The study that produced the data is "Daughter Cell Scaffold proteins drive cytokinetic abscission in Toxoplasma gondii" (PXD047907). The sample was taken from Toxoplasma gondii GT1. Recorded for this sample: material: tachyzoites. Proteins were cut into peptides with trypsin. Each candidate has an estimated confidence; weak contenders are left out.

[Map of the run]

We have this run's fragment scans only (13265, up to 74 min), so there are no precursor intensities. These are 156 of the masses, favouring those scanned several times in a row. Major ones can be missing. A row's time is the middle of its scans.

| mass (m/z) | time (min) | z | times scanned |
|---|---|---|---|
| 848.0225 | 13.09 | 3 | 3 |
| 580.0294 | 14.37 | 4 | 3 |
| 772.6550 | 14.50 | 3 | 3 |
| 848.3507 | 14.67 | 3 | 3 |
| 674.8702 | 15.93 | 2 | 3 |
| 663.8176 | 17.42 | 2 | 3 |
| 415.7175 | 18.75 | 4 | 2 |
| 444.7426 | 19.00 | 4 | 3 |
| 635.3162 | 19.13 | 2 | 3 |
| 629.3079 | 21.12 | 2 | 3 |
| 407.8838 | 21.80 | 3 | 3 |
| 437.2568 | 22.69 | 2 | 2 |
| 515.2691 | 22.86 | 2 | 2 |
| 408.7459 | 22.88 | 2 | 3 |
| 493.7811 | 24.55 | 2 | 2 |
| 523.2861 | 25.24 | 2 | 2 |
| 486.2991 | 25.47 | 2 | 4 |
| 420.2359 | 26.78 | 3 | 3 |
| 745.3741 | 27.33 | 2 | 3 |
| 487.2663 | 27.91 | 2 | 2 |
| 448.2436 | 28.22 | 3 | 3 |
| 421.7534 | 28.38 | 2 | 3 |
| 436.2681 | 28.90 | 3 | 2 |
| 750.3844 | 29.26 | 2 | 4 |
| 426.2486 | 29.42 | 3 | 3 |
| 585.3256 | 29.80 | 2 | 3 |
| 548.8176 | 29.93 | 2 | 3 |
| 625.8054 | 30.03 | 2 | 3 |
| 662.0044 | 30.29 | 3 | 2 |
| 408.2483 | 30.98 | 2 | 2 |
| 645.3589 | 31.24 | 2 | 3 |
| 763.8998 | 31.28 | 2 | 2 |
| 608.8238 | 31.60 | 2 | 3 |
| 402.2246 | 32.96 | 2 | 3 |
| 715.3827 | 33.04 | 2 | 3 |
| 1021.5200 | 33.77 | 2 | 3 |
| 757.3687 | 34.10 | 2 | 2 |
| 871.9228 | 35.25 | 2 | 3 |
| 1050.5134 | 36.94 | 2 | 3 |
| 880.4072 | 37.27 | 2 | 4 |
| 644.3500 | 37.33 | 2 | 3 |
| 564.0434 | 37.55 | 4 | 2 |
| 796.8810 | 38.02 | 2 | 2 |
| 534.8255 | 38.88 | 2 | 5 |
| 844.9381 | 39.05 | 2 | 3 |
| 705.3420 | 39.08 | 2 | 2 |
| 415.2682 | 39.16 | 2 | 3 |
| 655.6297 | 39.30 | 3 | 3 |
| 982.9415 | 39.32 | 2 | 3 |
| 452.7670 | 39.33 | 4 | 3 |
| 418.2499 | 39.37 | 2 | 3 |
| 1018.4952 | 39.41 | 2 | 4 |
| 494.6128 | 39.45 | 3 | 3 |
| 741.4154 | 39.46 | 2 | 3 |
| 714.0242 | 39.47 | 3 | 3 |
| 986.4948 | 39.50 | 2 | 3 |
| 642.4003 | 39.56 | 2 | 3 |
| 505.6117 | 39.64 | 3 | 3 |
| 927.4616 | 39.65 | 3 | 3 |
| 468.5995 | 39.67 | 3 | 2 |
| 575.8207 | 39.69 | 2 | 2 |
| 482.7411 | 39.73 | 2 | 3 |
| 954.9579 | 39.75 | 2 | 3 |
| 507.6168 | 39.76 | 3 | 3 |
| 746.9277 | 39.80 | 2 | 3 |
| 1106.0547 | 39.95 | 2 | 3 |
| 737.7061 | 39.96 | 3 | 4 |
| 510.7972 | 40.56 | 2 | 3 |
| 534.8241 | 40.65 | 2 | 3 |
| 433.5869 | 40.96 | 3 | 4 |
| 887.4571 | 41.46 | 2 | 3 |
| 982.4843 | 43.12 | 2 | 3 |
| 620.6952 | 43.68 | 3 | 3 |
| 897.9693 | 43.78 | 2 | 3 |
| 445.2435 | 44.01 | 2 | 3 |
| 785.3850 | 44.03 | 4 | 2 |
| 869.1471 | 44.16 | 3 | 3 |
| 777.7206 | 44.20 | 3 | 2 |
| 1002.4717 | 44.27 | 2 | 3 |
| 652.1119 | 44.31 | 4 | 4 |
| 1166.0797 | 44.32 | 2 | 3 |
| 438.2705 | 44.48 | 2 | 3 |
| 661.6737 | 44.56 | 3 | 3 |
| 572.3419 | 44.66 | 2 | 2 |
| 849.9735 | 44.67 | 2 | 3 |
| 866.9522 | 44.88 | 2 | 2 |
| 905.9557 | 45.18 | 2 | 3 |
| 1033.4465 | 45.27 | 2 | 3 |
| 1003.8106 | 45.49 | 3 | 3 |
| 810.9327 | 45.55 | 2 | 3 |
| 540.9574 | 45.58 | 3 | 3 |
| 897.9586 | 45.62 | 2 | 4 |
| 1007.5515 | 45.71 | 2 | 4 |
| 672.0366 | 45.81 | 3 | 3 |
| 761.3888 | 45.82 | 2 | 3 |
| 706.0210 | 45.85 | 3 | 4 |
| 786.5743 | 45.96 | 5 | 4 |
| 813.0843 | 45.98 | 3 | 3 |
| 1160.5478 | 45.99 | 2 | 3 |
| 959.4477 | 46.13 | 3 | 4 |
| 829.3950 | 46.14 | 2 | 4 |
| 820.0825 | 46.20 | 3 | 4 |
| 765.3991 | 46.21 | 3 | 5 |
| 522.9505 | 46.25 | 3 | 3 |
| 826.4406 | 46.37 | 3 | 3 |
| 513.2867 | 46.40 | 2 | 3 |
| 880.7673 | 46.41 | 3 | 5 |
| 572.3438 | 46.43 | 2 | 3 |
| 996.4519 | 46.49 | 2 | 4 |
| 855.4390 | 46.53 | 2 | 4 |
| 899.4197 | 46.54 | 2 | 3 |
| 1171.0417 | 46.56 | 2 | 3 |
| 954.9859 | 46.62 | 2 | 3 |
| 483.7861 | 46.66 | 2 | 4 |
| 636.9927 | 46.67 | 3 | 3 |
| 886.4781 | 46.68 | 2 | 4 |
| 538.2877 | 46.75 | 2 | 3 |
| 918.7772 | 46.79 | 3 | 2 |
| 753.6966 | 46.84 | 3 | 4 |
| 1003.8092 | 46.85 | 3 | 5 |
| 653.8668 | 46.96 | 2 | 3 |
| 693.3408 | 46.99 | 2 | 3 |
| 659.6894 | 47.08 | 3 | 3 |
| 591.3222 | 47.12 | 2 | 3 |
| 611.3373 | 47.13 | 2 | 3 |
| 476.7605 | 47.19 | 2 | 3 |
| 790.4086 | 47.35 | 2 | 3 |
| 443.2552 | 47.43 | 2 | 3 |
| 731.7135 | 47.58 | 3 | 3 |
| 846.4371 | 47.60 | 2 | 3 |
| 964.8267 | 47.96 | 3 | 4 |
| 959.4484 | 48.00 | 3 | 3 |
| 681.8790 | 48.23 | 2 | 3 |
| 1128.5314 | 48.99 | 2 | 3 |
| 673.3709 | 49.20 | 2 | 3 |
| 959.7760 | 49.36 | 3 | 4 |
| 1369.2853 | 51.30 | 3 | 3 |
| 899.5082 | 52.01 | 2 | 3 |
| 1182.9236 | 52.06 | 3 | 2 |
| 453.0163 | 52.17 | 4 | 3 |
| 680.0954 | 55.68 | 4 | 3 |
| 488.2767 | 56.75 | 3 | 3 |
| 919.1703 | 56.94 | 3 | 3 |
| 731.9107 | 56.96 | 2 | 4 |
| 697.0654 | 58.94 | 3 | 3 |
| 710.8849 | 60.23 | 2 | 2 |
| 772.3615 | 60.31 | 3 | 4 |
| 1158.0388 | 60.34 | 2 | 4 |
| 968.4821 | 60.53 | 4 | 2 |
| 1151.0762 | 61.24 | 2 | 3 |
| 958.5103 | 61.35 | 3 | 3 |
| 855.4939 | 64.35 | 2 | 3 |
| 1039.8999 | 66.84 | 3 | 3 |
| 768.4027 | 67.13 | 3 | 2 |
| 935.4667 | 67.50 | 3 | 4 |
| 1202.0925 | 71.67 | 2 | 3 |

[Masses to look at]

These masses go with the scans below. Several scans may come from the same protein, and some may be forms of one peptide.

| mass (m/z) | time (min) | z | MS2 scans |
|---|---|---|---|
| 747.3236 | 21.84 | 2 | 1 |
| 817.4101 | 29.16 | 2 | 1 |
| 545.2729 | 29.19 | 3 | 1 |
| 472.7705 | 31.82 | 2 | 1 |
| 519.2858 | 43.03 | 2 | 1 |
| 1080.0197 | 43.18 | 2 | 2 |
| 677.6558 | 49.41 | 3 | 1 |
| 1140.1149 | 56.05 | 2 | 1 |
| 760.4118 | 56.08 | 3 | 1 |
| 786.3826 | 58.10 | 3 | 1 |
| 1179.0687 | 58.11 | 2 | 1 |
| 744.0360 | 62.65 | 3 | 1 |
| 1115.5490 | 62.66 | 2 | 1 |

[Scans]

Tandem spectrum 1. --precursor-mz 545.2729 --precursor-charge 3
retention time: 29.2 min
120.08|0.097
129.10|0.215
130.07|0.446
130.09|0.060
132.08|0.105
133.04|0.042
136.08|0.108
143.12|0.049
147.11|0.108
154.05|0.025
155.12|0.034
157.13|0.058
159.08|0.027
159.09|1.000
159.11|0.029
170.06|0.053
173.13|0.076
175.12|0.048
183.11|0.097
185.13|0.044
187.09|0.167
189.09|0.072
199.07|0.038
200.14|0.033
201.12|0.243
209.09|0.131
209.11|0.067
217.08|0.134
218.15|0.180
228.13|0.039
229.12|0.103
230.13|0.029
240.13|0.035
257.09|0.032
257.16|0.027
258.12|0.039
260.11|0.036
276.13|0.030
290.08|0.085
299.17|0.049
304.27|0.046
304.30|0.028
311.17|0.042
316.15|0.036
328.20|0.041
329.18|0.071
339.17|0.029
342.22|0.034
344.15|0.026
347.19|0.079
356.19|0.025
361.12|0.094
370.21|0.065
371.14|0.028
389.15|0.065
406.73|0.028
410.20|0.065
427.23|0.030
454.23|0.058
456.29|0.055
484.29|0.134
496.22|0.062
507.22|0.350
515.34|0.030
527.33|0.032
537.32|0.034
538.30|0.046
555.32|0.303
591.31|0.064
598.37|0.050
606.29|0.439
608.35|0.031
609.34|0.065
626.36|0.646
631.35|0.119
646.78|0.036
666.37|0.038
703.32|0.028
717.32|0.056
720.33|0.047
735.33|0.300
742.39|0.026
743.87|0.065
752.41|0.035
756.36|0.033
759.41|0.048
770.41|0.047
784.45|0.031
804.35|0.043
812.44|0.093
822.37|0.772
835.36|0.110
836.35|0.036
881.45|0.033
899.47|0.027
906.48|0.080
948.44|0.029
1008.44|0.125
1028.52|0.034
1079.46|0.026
Likeliest peptide: KQGGLAAWSEVC(cam)EAK
P(correct): 0.99
Other possibilities: none close
Protein: phosphoserine transaminase (TGGT1_218780, S7V1C2)
What each peak is: y1 (147.11), y2 (218.15), y3 (347.19), y4 (507.22), y5 (606.29), y6 (735.33), y7 (822.37), y8 (1008.44), b2 (257.16), b5 (484.29), b6 (555.32), b7 (626.36), b8 (812.44), b8^2 (406.73), b9 (899.47), b10 (1028.52), y1-H2O (129.10), y1-NH3 (130.09), y2-H2O (200.14), y2-NH3 (201.12), y3-H2O (329.18), y6-H2O (717.32), y7-H2O (804.35), y8-NH3^2 (496.22), b2-NH3 (240.13), b2-H2O^2 (120.08), b6-H2O (537.32), b6-NH3 (538.30), b7-H2O (608.35), b7-NH3 (609.34), b9-H2O (881.45), a5 (456.29), a7 (598.37), a8 (784.45), int(LA-CO) (157.13), int(LA) (185.13), int(SE-CO) (189.09), int(SE-H2O) (199.07), int(SE) (217.08), int(GGL) (228.13), int(EV) (229.12), int(AW-CO) (230.13), int(AW) (258.12), int(VC(cam)) (260.11), int(C(cam)E) (290.08), int(GGLA) (299.17), int(SEV) (316.15), int(QGGL) (356.19), int(C(cam)EA) (361.12), int(EVC(cam)-H2O) (371.14), int(EVC(cam)) (389.15), immonium C(cam) (133.04), immonium W (159.09)

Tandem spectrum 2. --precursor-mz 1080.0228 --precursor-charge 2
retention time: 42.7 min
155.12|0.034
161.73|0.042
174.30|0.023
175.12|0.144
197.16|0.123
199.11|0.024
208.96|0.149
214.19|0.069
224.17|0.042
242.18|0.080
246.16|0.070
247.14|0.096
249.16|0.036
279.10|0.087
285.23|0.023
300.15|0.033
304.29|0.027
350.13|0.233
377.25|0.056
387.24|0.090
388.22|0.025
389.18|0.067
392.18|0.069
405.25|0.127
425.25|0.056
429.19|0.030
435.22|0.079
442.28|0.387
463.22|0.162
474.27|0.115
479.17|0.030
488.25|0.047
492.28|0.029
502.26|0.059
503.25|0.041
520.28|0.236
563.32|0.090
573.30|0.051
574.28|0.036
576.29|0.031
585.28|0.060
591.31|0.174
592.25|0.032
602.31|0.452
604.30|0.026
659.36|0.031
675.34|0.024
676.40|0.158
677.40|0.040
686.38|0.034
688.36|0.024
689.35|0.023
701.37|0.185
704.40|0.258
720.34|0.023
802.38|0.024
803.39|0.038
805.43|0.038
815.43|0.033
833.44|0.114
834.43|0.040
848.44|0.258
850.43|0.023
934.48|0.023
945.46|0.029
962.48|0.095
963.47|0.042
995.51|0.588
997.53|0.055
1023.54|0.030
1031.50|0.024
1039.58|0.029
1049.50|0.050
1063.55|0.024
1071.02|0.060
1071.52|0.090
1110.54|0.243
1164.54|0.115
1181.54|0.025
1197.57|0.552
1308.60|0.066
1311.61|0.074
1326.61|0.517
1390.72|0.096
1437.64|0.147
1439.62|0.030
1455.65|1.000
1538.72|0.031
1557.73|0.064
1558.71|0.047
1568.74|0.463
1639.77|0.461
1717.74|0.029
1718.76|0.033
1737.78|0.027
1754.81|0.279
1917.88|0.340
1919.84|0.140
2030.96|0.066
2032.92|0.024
Likeliest peptide: KIYDAIEESDFFVC(cam)PVAR
P(correct): 0.99
Other possibilities: none close
Protein: phosphoserine transaminase (TGGT1_218780, S7V1C2)
What each peak is: y1 (175.12), y2 (246.16), y4 (442.28), y5 (602.31), y6 (701.37), y7 (848.44), y8 (995.51), y9 (1110.54), y10 (1197.57), y11 (1326.61), y12 (1455.65), y13 (1568.74), y14 (1639.77), y15 (1754.81), y16 (1917.88), y17 (2030.96), b2 (242.18), b3 (405.25), b4 (520.28), b5 (591.31), b6 (704.40), b7 (833.44), b8 (962.48), b9 (1049.50), b10 (1164.54), b11 (1311.61), b13 (1557.73), y4-NH3 (425.25), y5-NH3 (585.28), y11-H2O (1308.60), y12-H2O (1437.64), y15-NH3 (1737.78), b2-H2O (224.17), b3-H2O (387.24), b3-NH3 (388.22), b4-H2O (502.26), b4-NH3 (503.25), b5-H2O (573.30), b5-NH3 (574.28), b7-H2O (815.43), b8-NH3 (945.46), b9-H2O (1031.50), a2 (214.19), a3 (377.25), a4 (492.28), a5 (563.32), a6 (676.40), prec-H2O^2 (1071.02), int(FV) (247.14), int(YD) (279.10), int(DAI) (300.15), int(YDA) (350.13), int(IYD) (392.18), int(DAIE) (429.19), int(IYDA) (463.22), int(ESDF) (479.17), prec-H2O^2 M+1 (1071.52)

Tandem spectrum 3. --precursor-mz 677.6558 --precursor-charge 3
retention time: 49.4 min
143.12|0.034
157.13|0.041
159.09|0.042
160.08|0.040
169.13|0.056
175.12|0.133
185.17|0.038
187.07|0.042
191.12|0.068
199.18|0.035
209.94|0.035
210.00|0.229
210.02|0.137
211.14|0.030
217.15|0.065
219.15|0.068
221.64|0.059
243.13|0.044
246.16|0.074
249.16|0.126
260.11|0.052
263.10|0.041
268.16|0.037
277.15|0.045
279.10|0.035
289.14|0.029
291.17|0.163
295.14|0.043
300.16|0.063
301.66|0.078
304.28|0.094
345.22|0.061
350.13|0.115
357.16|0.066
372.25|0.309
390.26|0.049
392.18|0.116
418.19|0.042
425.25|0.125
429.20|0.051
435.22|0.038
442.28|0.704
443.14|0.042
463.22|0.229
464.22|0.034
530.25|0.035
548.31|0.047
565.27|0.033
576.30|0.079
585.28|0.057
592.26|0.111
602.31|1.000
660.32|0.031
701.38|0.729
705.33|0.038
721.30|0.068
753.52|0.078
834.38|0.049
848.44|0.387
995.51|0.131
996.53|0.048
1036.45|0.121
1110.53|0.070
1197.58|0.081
Against scan 2, the neutral mass is about 128.09 Da lighter. The peaks in common include scan 2's y2, y4, y5, y6, y7, y8, y9 and y10. Shifted by that mass: that scan's b4 to 392.18 (b3 here), b5 to 463.22 (b4 here), b6 to 576.30 (b5 here), b7 to 705.33 (b6 here), b8 to 834.38 (b7 here).
Likeliest peptide: IYDAIEESDFFVC(cam)PVAR
P(correct): 0.99
Other possibilities: none close
Protein: phosphoserine transaminase (TGGT1_218780, S7V1C2)
What each peak is: y1 (175.12), y2 (246.16), y3 (345.22), y4 (442.28), y4^2 (221.64), y5 (602.31), y5^2 (301.66), y6 (701.38), y7 (848.44), y8 (995.51), y9 (1110.53), y10 (1197.58), b2 (277.15), b3 (392.18), b4 (463.22), b5 (576.30), b6 (705.33), b7 (834.38), b9 (1036.45), y4-NH3 (425.25), y5-NH3 (585.28), a2 (249.16), a4 (435.22), a5 (548.31), int(DA) (187.07), int(IE) (243.13), int(VC(cam)) (260.11), int(DF) (263.10), int(PVA) (268.16), int(YD) (279.10), int(FF) (295.14), int(DAI) (300.16), int(YDA) (350.13), int(VC(cam)P) (357.16), int(DAIE) (429.20)

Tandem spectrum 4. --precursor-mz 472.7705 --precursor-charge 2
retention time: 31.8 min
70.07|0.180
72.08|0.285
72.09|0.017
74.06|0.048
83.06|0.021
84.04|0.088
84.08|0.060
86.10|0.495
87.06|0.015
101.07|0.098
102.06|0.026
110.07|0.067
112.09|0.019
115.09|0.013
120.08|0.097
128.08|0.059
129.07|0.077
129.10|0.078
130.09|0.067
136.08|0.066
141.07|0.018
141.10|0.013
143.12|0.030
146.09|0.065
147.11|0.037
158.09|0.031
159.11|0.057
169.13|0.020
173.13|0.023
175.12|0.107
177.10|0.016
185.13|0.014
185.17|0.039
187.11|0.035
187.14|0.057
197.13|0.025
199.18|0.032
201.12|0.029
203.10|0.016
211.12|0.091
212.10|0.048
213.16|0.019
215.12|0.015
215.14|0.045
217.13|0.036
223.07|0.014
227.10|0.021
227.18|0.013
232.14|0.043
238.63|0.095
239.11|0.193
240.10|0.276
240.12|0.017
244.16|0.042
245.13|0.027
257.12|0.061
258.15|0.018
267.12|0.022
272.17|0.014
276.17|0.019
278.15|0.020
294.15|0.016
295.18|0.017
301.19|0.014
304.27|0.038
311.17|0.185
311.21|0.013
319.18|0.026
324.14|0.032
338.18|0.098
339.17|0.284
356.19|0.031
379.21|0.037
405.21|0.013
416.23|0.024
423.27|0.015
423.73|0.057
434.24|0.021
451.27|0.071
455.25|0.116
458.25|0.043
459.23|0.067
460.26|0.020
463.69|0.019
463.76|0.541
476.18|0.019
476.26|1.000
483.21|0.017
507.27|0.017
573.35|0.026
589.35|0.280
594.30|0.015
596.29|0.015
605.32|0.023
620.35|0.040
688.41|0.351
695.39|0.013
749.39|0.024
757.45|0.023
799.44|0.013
Likeliest peptide: QQVLPFGR
P(correct): 0.99
Other possibilities: none close
Protein: phosphoserine transaminase (TGGT1_218780, S7V1C2)
What each peak is: y1 (175.12), y2 (232.14), y3 (379.21), y4 (476.26), y4^2 (238.63), y5 (589.35), y5^2 (295.18), y6 (688.41), b2 (257.12), b3 (356.19), y1-NH3 (158.09), y4-H2O (458.25), y4-NH3 (459.23), y7-NH3 (799.44), b2-H2O (239.11), b2-NH3 (240.10), b3-H2O (338.18), b3-NH3 (339.17), b4-H2O (451.27), b6-H2O (695.39), a1 (101.07), prec-H2O^2 (463.76), int(VL-CO) (185.17), int(VL) (213.16), int(PF-CO) (217.13), int(PF) (245.13), immonium P (70.07), immonium V (72.08), immonium Q-NH3 (84.04), immonium L/I (86.10), immonium R-NH3 (112.09), immonium F (120.08)

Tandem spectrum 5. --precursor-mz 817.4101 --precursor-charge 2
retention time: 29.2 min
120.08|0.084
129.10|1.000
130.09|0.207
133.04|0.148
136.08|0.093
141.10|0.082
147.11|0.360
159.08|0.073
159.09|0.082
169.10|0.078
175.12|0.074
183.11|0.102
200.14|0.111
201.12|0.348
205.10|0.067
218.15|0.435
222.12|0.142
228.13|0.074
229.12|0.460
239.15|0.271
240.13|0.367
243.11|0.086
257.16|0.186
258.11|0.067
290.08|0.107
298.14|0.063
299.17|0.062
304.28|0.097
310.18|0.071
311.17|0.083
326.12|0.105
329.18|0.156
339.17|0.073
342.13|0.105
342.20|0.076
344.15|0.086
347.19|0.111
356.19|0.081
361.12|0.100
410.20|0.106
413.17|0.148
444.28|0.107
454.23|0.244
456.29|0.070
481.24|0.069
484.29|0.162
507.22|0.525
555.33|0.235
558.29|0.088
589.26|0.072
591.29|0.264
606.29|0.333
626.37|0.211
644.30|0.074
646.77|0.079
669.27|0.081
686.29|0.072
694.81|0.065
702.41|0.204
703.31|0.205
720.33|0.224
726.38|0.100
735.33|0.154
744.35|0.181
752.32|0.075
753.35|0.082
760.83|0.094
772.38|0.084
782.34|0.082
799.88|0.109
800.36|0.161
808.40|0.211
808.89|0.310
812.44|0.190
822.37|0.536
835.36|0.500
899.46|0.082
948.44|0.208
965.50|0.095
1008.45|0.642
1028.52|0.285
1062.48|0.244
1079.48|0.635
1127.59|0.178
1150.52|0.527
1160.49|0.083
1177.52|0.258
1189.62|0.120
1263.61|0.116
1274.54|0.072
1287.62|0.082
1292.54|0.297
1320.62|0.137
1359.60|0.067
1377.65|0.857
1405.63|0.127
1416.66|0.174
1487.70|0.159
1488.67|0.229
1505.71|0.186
Same neutral mass as scan 1, in a different charge state and at about the same time. Shared peaks include scan 1's y1, y2, y3, y4, y5, y6, y7 and y8.
Likeliest peptide: KQGGLAAWSEVC(cam)EAK
P(correct): 0.99
Other possibilities: none close
Protein: phosphoserine transaminase (TGGT1_218780, S7V1C2)
What each peak is: y1 (147.11), y2 (218.15), y3 (347.19), y4 (507.22), y5 (606.29), y6 (735.33), y7 (822.37), y8 (1008.45), y9 (1079.48), y10 (1150.52), y11 (1263.61), y12 (1320.62), y13 (1377.65), y14 (1505.71), y14^2 (753.35), b2 (257.16), b5 (484.29), b6 (555.33), b7 (626.37), b8 (812.44), b9 (899.46), b10 (1028.52), b11 (1127.59), b12 (1287.62), b13 (1416.66), b14 (1487.70), b14^2 (744.35), y1-H2O (129.10), y1-NH3 (130.09), y2-H2O (200.14), y2-NH3 (201.12), y3-H2O (329.18), y5-NH3 (589.26), y14-NH3 (1488.67), b2-H2O (239.15), b2-NH3 (240.13), a5 (456.29), prec-H2O^2 (808.40), prec-NH3^2 (808.89), int(GGL) (228.13), int(QGG) (243.11), int(C(cam)E) (290.08), int(GGLA) (299.17), int(QGGL) (356.19), int(C(cam)EA) (361.12), immonium C(cam) (133.04), immonium W (159.09)
Looks chimeric with: IDLDDNIDEHGSYK, charge 2, m/z 817.37; its peaks: b2 (229.12), y2 (310.18), b3 (342.20), y4 (454.23), y5 (591.29), y6 (720.33), y7 (835.36), y8 (948.44), y10 (1177.52), y11 (1292.54), y12 (1405.63)

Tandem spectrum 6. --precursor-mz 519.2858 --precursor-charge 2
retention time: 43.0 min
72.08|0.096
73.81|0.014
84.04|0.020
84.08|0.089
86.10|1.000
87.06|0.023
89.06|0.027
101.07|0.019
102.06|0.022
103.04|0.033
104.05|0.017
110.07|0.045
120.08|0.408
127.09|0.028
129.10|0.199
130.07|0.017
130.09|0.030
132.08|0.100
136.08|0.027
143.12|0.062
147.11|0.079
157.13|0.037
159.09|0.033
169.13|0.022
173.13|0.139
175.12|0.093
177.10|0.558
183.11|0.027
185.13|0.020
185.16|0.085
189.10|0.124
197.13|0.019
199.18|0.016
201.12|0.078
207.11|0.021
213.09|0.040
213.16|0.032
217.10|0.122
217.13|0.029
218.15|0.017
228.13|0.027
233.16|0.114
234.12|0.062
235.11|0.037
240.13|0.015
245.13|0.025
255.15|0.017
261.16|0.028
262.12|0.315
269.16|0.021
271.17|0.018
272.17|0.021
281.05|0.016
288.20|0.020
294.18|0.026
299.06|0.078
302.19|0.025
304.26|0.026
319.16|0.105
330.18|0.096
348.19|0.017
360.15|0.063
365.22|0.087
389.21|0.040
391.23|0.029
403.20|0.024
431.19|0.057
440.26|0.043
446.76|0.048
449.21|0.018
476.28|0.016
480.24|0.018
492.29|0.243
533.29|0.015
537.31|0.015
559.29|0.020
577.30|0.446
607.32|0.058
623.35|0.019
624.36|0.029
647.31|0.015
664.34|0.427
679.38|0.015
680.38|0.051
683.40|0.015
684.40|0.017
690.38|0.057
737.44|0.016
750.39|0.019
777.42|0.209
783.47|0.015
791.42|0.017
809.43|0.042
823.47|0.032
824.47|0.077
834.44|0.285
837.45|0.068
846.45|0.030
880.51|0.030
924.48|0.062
Likeliest peptide: ISFIPDFAK
P(correct): 0.99
Other possibilities: none close
Protein: DNA topoisomerase 2 (TGGT1_312230, S7W1T2)
What each peak is: y1 (147.11), y2 (218.15), y3 (365.22), y4 (480.24), y5 (577.30), y6 (690.38), y7 (837.45), y8 (924.48), b2 (201.12), b3 (348.19), y1-H2O (129.10), y1-NH3 (130.09), y5-H2O (559.29), b2-H2O (183.11), b3-H2O (330.18), a2 (173.13), int(PDF) (360.15), int(PDFA) (431.19), immonium K-NH3 (84.08), immonium L/I (86.10), immonium F (120.08)

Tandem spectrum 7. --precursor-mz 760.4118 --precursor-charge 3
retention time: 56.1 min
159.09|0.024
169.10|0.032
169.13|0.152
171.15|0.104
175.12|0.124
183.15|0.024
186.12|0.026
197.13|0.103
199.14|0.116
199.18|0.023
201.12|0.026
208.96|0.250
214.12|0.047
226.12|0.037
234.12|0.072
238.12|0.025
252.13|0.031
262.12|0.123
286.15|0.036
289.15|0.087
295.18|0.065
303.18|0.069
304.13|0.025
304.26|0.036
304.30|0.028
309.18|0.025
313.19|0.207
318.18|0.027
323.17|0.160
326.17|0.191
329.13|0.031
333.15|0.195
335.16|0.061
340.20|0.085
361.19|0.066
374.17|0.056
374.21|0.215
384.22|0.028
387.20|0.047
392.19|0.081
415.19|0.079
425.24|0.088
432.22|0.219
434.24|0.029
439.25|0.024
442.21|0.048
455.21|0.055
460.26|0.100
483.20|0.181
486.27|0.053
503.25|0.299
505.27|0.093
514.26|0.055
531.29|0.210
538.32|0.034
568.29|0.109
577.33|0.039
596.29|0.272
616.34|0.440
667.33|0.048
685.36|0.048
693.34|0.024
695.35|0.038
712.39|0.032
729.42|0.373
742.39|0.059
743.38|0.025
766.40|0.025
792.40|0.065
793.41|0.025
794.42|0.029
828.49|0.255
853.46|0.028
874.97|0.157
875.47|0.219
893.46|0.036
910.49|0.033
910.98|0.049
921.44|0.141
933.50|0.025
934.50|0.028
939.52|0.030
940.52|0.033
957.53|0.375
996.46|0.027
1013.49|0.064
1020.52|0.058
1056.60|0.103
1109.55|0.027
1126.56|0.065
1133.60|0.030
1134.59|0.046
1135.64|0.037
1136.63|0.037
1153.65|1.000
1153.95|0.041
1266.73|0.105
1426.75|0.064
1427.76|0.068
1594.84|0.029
Likeliest peptide: VVNFAPGPAC(cam)LPVEVLLEAQR
P(correct): 0.99
Other possibilities: none close
Protein: phosphoserine transaminase (TGGT1_218780, S7V1C2)
What each peak is: y1 (175.12), y2 (303.18), y3 (374.21), y4 (503.25), y4^2 (252.13), y5 (616.34), y6 (729.42), y7 (828.49), y8 (957.53), y9 (1056.60), y10 (1153.65), y10^2 (577.33), y11 (1266.73), y12 (1426.75), y14 (1594.84), y16^2 (874.97), y17^2 (910.49), b2 (199.14), b3 (313.19), b4 (460.26), b5 (531.29), b7 (685.36), b9 (853.46), b10 (1013.49), b11 (1126.56), y2-NH3 (286.15), y6-NH3 (712.39), y8-H2O (939.52), y8-NH3 (940.52), y10-H2O (1135.64), y10-NH3 (1136.63), b3-H2O (295.18), b5-NH3 (514.26), b10-NH3 (996.46), b11-NH3 (1109.55), a2 (171.15), int(AP) (169.10), int(PV-CO) (169.13), int(VN-CO) (186.12), int(PV) (197.13), int(VN) (214.12), int(APG) (226.12), int(NF-CO) (234.12), int(NF) (262.12), int(APGP) (323.17), int(PVE) (326.17), int(PAC(cam)) (329.13), int(NFA) (333.15), int(VNF) (361.19), int(PVEV) (425.24), int(LPVE) (439.25), int(PAC(cam)L) (442.21), int(PGPAC(cam)) (483.20), int(PVEVL) (538.32), int(PGPAC(cam)L) (596.29), y16^2 M+1 (875.47), y12 M+1 (1427.76)

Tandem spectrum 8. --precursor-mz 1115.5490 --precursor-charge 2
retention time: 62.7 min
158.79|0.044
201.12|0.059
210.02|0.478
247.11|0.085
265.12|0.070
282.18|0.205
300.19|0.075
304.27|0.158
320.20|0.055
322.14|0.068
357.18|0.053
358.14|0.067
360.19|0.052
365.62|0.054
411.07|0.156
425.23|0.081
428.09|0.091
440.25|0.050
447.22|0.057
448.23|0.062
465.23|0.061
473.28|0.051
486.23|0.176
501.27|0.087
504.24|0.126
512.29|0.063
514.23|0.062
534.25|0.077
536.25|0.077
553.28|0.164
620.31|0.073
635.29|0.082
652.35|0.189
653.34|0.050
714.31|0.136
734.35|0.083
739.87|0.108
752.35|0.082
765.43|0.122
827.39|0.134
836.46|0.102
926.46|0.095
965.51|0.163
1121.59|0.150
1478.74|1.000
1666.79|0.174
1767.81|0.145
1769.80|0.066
Likeliest peptide: VSLYTGMPMEGVEALVQFMK
P(correct): 0.99
Other possibilities: none close
Protein: phosphoserine transaminase (TGGT1_218780, S7V1C2)
What each peak is: y3 (425.23), y4 (553.28), y5 (652.35), y6 (765.43), y7 (836.46), y8 (965.51), y10 (1121.59), y13 (1478.74), y13^2 (739.87), y15 (1666.79), b3 (300.19), b7 (752.35), y4-NH3 (536.25), b3-H2O (282.18), b7-H2O (734.35), int(SL) (201.12), int(YT-H2O) (247.11), int(YT) (265.12), int(YTG) (322.14), int(GVEA) (357.18), int(PME) (358.14), int(SLYT) (465.23), int(PMEGV) (514.23)

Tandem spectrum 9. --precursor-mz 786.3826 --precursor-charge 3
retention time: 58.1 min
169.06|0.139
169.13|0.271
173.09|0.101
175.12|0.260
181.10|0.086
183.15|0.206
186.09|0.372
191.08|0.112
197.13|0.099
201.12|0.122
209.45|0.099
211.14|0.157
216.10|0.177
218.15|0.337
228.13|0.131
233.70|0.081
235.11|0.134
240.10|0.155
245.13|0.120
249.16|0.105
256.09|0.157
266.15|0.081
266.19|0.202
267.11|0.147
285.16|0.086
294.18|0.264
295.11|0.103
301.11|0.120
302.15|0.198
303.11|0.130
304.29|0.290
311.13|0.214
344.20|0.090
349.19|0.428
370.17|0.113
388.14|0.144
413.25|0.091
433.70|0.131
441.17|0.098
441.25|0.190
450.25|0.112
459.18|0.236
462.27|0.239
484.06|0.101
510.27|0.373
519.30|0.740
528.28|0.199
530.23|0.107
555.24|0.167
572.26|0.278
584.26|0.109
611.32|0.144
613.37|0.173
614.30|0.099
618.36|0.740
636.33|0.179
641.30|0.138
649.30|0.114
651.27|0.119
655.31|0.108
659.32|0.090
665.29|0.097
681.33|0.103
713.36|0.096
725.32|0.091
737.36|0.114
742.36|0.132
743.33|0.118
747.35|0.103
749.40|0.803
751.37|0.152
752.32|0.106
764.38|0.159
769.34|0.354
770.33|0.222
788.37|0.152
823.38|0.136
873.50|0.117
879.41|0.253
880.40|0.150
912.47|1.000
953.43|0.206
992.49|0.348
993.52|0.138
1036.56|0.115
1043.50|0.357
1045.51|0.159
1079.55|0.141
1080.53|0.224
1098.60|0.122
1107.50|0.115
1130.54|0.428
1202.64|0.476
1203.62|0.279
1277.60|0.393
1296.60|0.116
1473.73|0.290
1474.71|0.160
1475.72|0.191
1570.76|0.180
Likeliest peptide: NADSALNTPPVFSMYMVGLMAK
P(correct): 0.99
Other possibilities: none close
Protein: phosphoserine transaminase (TGGT1_218780, S7V1C2)
What each peak is: y2 (218.15), y3 (349.19), y4 (462.27), y5 (519.30), y6 (618.36), y7 (749.40), y8 (912.47), y9 (1043.50), y10 (1130.54), y11 (1277.60), y13 (1473.73), y13^2 (737.36), y14 (1570.76), b2 (186.09), b3 (301.11), b4 (388.14), b5 (459.18), b6 (572.26), b11 (1080.53), y2-NH3 (201.12), b2-NH3 (169.06), b5-H2O (441.17), b6-NH3 (555.24), b8-H2O (769.34), b8-NH3 (770.33), int(PV-CO) (169.13), int(PV) (197.13), int(NT) (216.10), int(LN) (228.13), int(FS) (235.11), int(LM) (245.13), int(MY-CO) (267.11), int(PPV) (294.18), int(MY) (295.11), int(GLM) (302.15), int(PVF) (344.20), int(PPVF) (441.25), int(PPVFS) (528.28)

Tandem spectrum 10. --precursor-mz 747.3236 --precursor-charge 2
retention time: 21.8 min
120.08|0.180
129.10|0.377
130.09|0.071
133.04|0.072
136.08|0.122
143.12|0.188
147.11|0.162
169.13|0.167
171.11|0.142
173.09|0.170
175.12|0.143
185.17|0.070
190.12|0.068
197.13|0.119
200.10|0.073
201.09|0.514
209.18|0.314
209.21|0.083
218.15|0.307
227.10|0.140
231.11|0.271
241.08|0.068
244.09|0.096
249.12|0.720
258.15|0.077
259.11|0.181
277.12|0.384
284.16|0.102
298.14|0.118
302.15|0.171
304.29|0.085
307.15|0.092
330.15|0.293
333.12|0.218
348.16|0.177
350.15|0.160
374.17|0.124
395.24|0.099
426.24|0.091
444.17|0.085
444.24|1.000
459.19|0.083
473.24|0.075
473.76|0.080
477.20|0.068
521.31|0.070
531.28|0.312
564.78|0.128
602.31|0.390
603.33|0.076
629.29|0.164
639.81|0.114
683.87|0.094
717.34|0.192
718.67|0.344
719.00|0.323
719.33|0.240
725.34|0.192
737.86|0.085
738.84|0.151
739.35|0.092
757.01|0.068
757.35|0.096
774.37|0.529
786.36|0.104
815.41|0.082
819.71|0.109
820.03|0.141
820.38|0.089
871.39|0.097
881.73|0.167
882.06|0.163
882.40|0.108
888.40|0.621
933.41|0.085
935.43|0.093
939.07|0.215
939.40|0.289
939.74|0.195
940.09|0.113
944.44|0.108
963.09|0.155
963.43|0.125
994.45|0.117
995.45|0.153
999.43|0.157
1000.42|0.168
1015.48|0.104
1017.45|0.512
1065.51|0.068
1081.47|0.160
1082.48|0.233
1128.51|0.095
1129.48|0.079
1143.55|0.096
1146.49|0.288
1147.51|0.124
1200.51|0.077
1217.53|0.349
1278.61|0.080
Likeliest peptide: EFAEENGDASPEAK
P(correct): 0.99
Other possibilities: none close
Protein: phosphoserine transaminase (TGGT1_218780, S7V1C2)
What each peak is: y1 (147.11), y2 (218.15), y4 (444.24), y5 (531.28), y6 (602.31), y7 (717.34), y8 (774.37), y9 (888.40), y10 (1017.45), y11 (1146.49), y12 (1217.53), b2 (277.12), b3 (348.16), y1-H2O (129.10), y1-NH3 (130.09), y4-H2O (426.24), y9-NH3 (871.39), y10-H2O (999.43), y10-NH3 (1000.42), y12-NH3 (1200.51), b3-H2O (330.15), b4-H2O (459.19), a2 (249.12), int(AE-CO) (173.09), int(AE) (201.09), int(PE) (227.10), int(EN) (244.09), int(PEA) (298.14), int(AEEN) (444.17), immonium F (120.08)

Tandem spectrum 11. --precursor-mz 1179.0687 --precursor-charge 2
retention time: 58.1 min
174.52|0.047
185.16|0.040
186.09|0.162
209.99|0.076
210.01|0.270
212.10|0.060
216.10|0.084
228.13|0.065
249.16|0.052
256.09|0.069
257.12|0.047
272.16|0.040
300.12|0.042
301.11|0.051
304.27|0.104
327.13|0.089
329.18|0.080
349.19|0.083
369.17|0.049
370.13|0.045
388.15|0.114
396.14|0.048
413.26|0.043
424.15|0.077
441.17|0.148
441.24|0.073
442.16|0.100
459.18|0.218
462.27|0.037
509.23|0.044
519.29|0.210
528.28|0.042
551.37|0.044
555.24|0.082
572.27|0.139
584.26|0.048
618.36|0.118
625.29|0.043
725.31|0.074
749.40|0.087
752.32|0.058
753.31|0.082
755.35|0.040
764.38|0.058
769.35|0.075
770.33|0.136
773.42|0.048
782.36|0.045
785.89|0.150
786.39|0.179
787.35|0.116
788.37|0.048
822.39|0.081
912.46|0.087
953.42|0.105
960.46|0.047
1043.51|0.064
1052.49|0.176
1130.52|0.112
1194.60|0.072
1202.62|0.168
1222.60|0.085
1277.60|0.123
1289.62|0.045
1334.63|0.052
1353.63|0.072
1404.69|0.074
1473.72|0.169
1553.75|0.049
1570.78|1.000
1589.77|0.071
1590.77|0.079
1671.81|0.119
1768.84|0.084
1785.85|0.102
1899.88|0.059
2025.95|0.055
The same neutral mass as scan 9, in a different charge state and at about the same time. Shared peaks include scan 9's y6, y7, y8, y9, y10, y11, y13 and y14.
Likeliest peptide: NADSALNTPPVFSMYMVGLMAK
P(correct): 0.99
Other possibilities: none close
Protein: phosphoserine transaminase (TGGT1_218780, S7V1C2)
What each peak is: y3 (349.19), y4 (462.27), y5 (519.29), y6 (618.36), y7 (749.40), y8 (912.46), y9 (1043.51), y10 (1130.52), y11 (1277.60), y13 (1473.72), y14 (1570.78), y14^2 (785.89), y15 (1671.81), y16 (1785.85), b2 (186.09), b3 (301.11), b4 (388.15), b5 (459.18), b6 (572.27), b8 (787.35), y14-NH3 (1553.75), y16-NH3 (1768.84), b5-H2O (441.17), b5-NH3 (442.16), b6-NH3 (555.24), b8-H2O (769.35), b8-NH3 (770.33), int(NT) (216.10), int(LN) (228.13), int(SAL) (272.16), int(LNT) (329.18), int(PPVFS) (528.28), y14^2 M+1 (786.39)

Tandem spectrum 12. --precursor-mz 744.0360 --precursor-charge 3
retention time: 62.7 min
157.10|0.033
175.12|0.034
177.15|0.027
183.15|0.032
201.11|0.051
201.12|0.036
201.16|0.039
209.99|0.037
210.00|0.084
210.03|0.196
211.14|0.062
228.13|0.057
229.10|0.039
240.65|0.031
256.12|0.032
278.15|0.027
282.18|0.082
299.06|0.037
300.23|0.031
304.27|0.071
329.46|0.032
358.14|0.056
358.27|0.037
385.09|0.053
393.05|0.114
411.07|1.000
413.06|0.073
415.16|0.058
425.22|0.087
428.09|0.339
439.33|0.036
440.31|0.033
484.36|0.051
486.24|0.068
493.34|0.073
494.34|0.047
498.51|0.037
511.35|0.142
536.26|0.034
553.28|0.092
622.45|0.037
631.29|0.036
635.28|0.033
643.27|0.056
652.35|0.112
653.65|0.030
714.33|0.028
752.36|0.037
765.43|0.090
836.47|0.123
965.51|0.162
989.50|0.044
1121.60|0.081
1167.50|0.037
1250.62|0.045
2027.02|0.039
The same neutral mass as scan 8, in a different charge state and at about the same time. Recurring here: scan 8's b7, y3, y4, y5, y6, y7, y8 and y10.
Likeliest peptide: VSLYTGMPMEGVEALVQFMK
P(correct): 0.99
Other possibilities: none close
Protein: phosphoserine transaminase (TGGT1_218780, S7V1C2)
What each peak is: y2 (278.15), y3 (425.22), y4 (553.28), y5 (652.35), y6 (765.43), y7 (836.47), y8 (965.51), y10 (1121.60), y11 (1250.62), b7 (752.36), y4-NH3 (536.26), b3-H2O (282.18), int(PME) (358.14), int(PMEG) (415.16), int(PMEGVE) (643.27)

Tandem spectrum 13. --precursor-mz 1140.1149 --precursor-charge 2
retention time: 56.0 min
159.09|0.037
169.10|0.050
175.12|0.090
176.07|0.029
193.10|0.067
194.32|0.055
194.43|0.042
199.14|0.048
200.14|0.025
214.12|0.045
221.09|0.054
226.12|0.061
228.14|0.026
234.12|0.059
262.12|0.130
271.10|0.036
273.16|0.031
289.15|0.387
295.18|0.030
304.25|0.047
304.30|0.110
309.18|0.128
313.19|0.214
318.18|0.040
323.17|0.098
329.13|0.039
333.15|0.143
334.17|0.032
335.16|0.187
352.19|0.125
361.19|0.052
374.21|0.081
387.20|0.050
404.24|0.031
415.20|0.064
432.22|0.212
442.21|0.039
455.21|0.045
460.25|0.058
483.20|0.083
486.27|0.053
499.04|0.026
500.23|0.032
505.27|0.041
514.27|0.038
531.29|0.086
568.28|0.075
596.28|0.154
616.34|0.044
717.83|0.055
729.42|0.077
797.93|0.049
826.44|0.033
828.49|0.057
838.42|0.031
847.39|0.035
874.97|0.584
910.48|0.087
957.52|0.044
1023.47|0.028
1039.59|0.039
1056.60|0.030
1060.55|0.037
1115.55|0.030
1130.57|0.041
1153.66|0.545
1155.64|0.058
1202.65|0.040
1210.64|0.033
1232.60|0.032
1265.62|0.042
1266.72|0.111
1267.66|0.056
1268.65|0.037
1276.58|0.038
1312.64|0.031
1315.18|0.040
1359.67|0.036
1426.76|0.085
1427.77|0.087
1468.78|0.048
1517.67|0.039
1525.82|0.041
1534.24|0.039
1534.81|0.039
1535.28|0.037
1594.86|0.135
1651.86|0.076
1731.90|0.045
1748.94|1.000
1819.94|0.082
The same neutral mass as scan 7, in a different charge state and at about the same time. Shared peaks include that scan's y7, y8, y9, y10, y12, y14, y16^2 and y17^2.
Likeliest peptide: VVNFAPGPAC(cam)LPVEVLLEAQR
P(correct): 0.99
Other possibilities: none close
Protein: phosphoserine transaminase (TGGT1_218780, S7V1C2)
What each peak is: y1 (175.12), y3 (374.21), y5 (616.34), y6 (729.42), y7 (828.49), y8 (957.52), y9 (1056.60), y10 (1153.66), y12 (1426.76), y14 (1594.86), y14^2 (797.93), y15 (1651.86), y15^2 (826.44), y16 (1748.94), y16^2 (874.97), y17 (1819.94), y17^2 (910.48), b2 (199.14), b3 (313.19), b4 (460.25), b5 (531.29), y9-NH3 (1039.59), y16-NH3 (1731.90), b3-H2O (295.18), b5-NH3 (514.27), int(AP) (169.10), int(VN) (214.12), int(APG) (226.12), int(NF-CO) (234.12), int(NF) (262.12), int(APGP) (323.17), int(PAC(cam)) (329.13), int(NFA) (333.15), int(VNF) (361.19), int(PAC(cam)L) (442.21), int(PGPAC(cam)) (483.20), int(PGPAC(cam)L) (596.28), y12 M+1 (1427.77)

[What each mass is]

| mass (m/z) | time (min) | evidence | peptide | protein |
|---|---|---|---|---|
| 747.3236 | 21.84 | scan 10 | EFAEENGDASPEAK | phosphoserine transaminase (S7V1C2) |
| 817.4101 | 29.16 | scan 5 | KQGGLAAWSEVC(cam)EAK | phosphoserine transaminase (S7V1C2) |
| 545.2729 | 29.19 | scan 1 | KQGGLAAWSEVC(cam)EAK | phosphoserine transaminase (S7V1C2) |
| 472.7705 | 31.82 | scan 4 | QQVLPFGR | phosphoserine transaminase (S7V1C2) |
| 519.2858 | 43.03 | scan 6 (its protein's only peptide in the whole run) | ISFIPDFAK | DNA topoisomerase 2 (S7W1T2) (rests on one peptide) |
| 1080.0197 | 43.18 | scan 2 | KIYDAIEESDFFVC(cam)PVAR | phosphoserine transaminase (S7V1C2) |
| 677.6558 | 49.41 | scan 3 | IYDAIEESDFFVC(cam)PVAR | phosphoserine transaminase (S7V1C2) |
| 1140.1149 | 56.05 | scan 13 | VVNFAPGPAC(cam)LPVEVLLEAQR | phosphoserine transaminase (S7V1C2) |
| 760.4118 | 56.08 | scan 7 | VVNFAPGPAC(cam)LPVEVLLEAQR | phosphoserine transaminase (S7V1C2) |
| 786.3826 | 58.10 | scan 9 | NADSALNTPPVFSMYMVGLMAK | phosphoserine transaminase (S7V1C2) |
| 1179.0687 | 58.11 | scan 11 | NADSALNTPPVFSMYMVGLMAK | phosphoserine transaminase (S7V1C2) |
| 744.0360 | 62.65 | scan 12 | VSLYTGMPMEGVEALVQFMK | phosphoserine transaminase (S7V1C2) |
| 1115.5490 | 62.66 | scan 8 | VSLYTGMPMEGVEALVQFMK | phosphoserine transaminase (S7V1C2) |

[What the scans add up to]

- Scans 1, 2, 3, 4, 5, 7, 8, 9, 10, 11, 12 and 13: 8 peptides of phosphoserine transaminase (TGGT1_218780, S7V1C2). These scans cover residues 15-43, 297-318, 322-336, 339-356 and 429-462 of its 481 residues.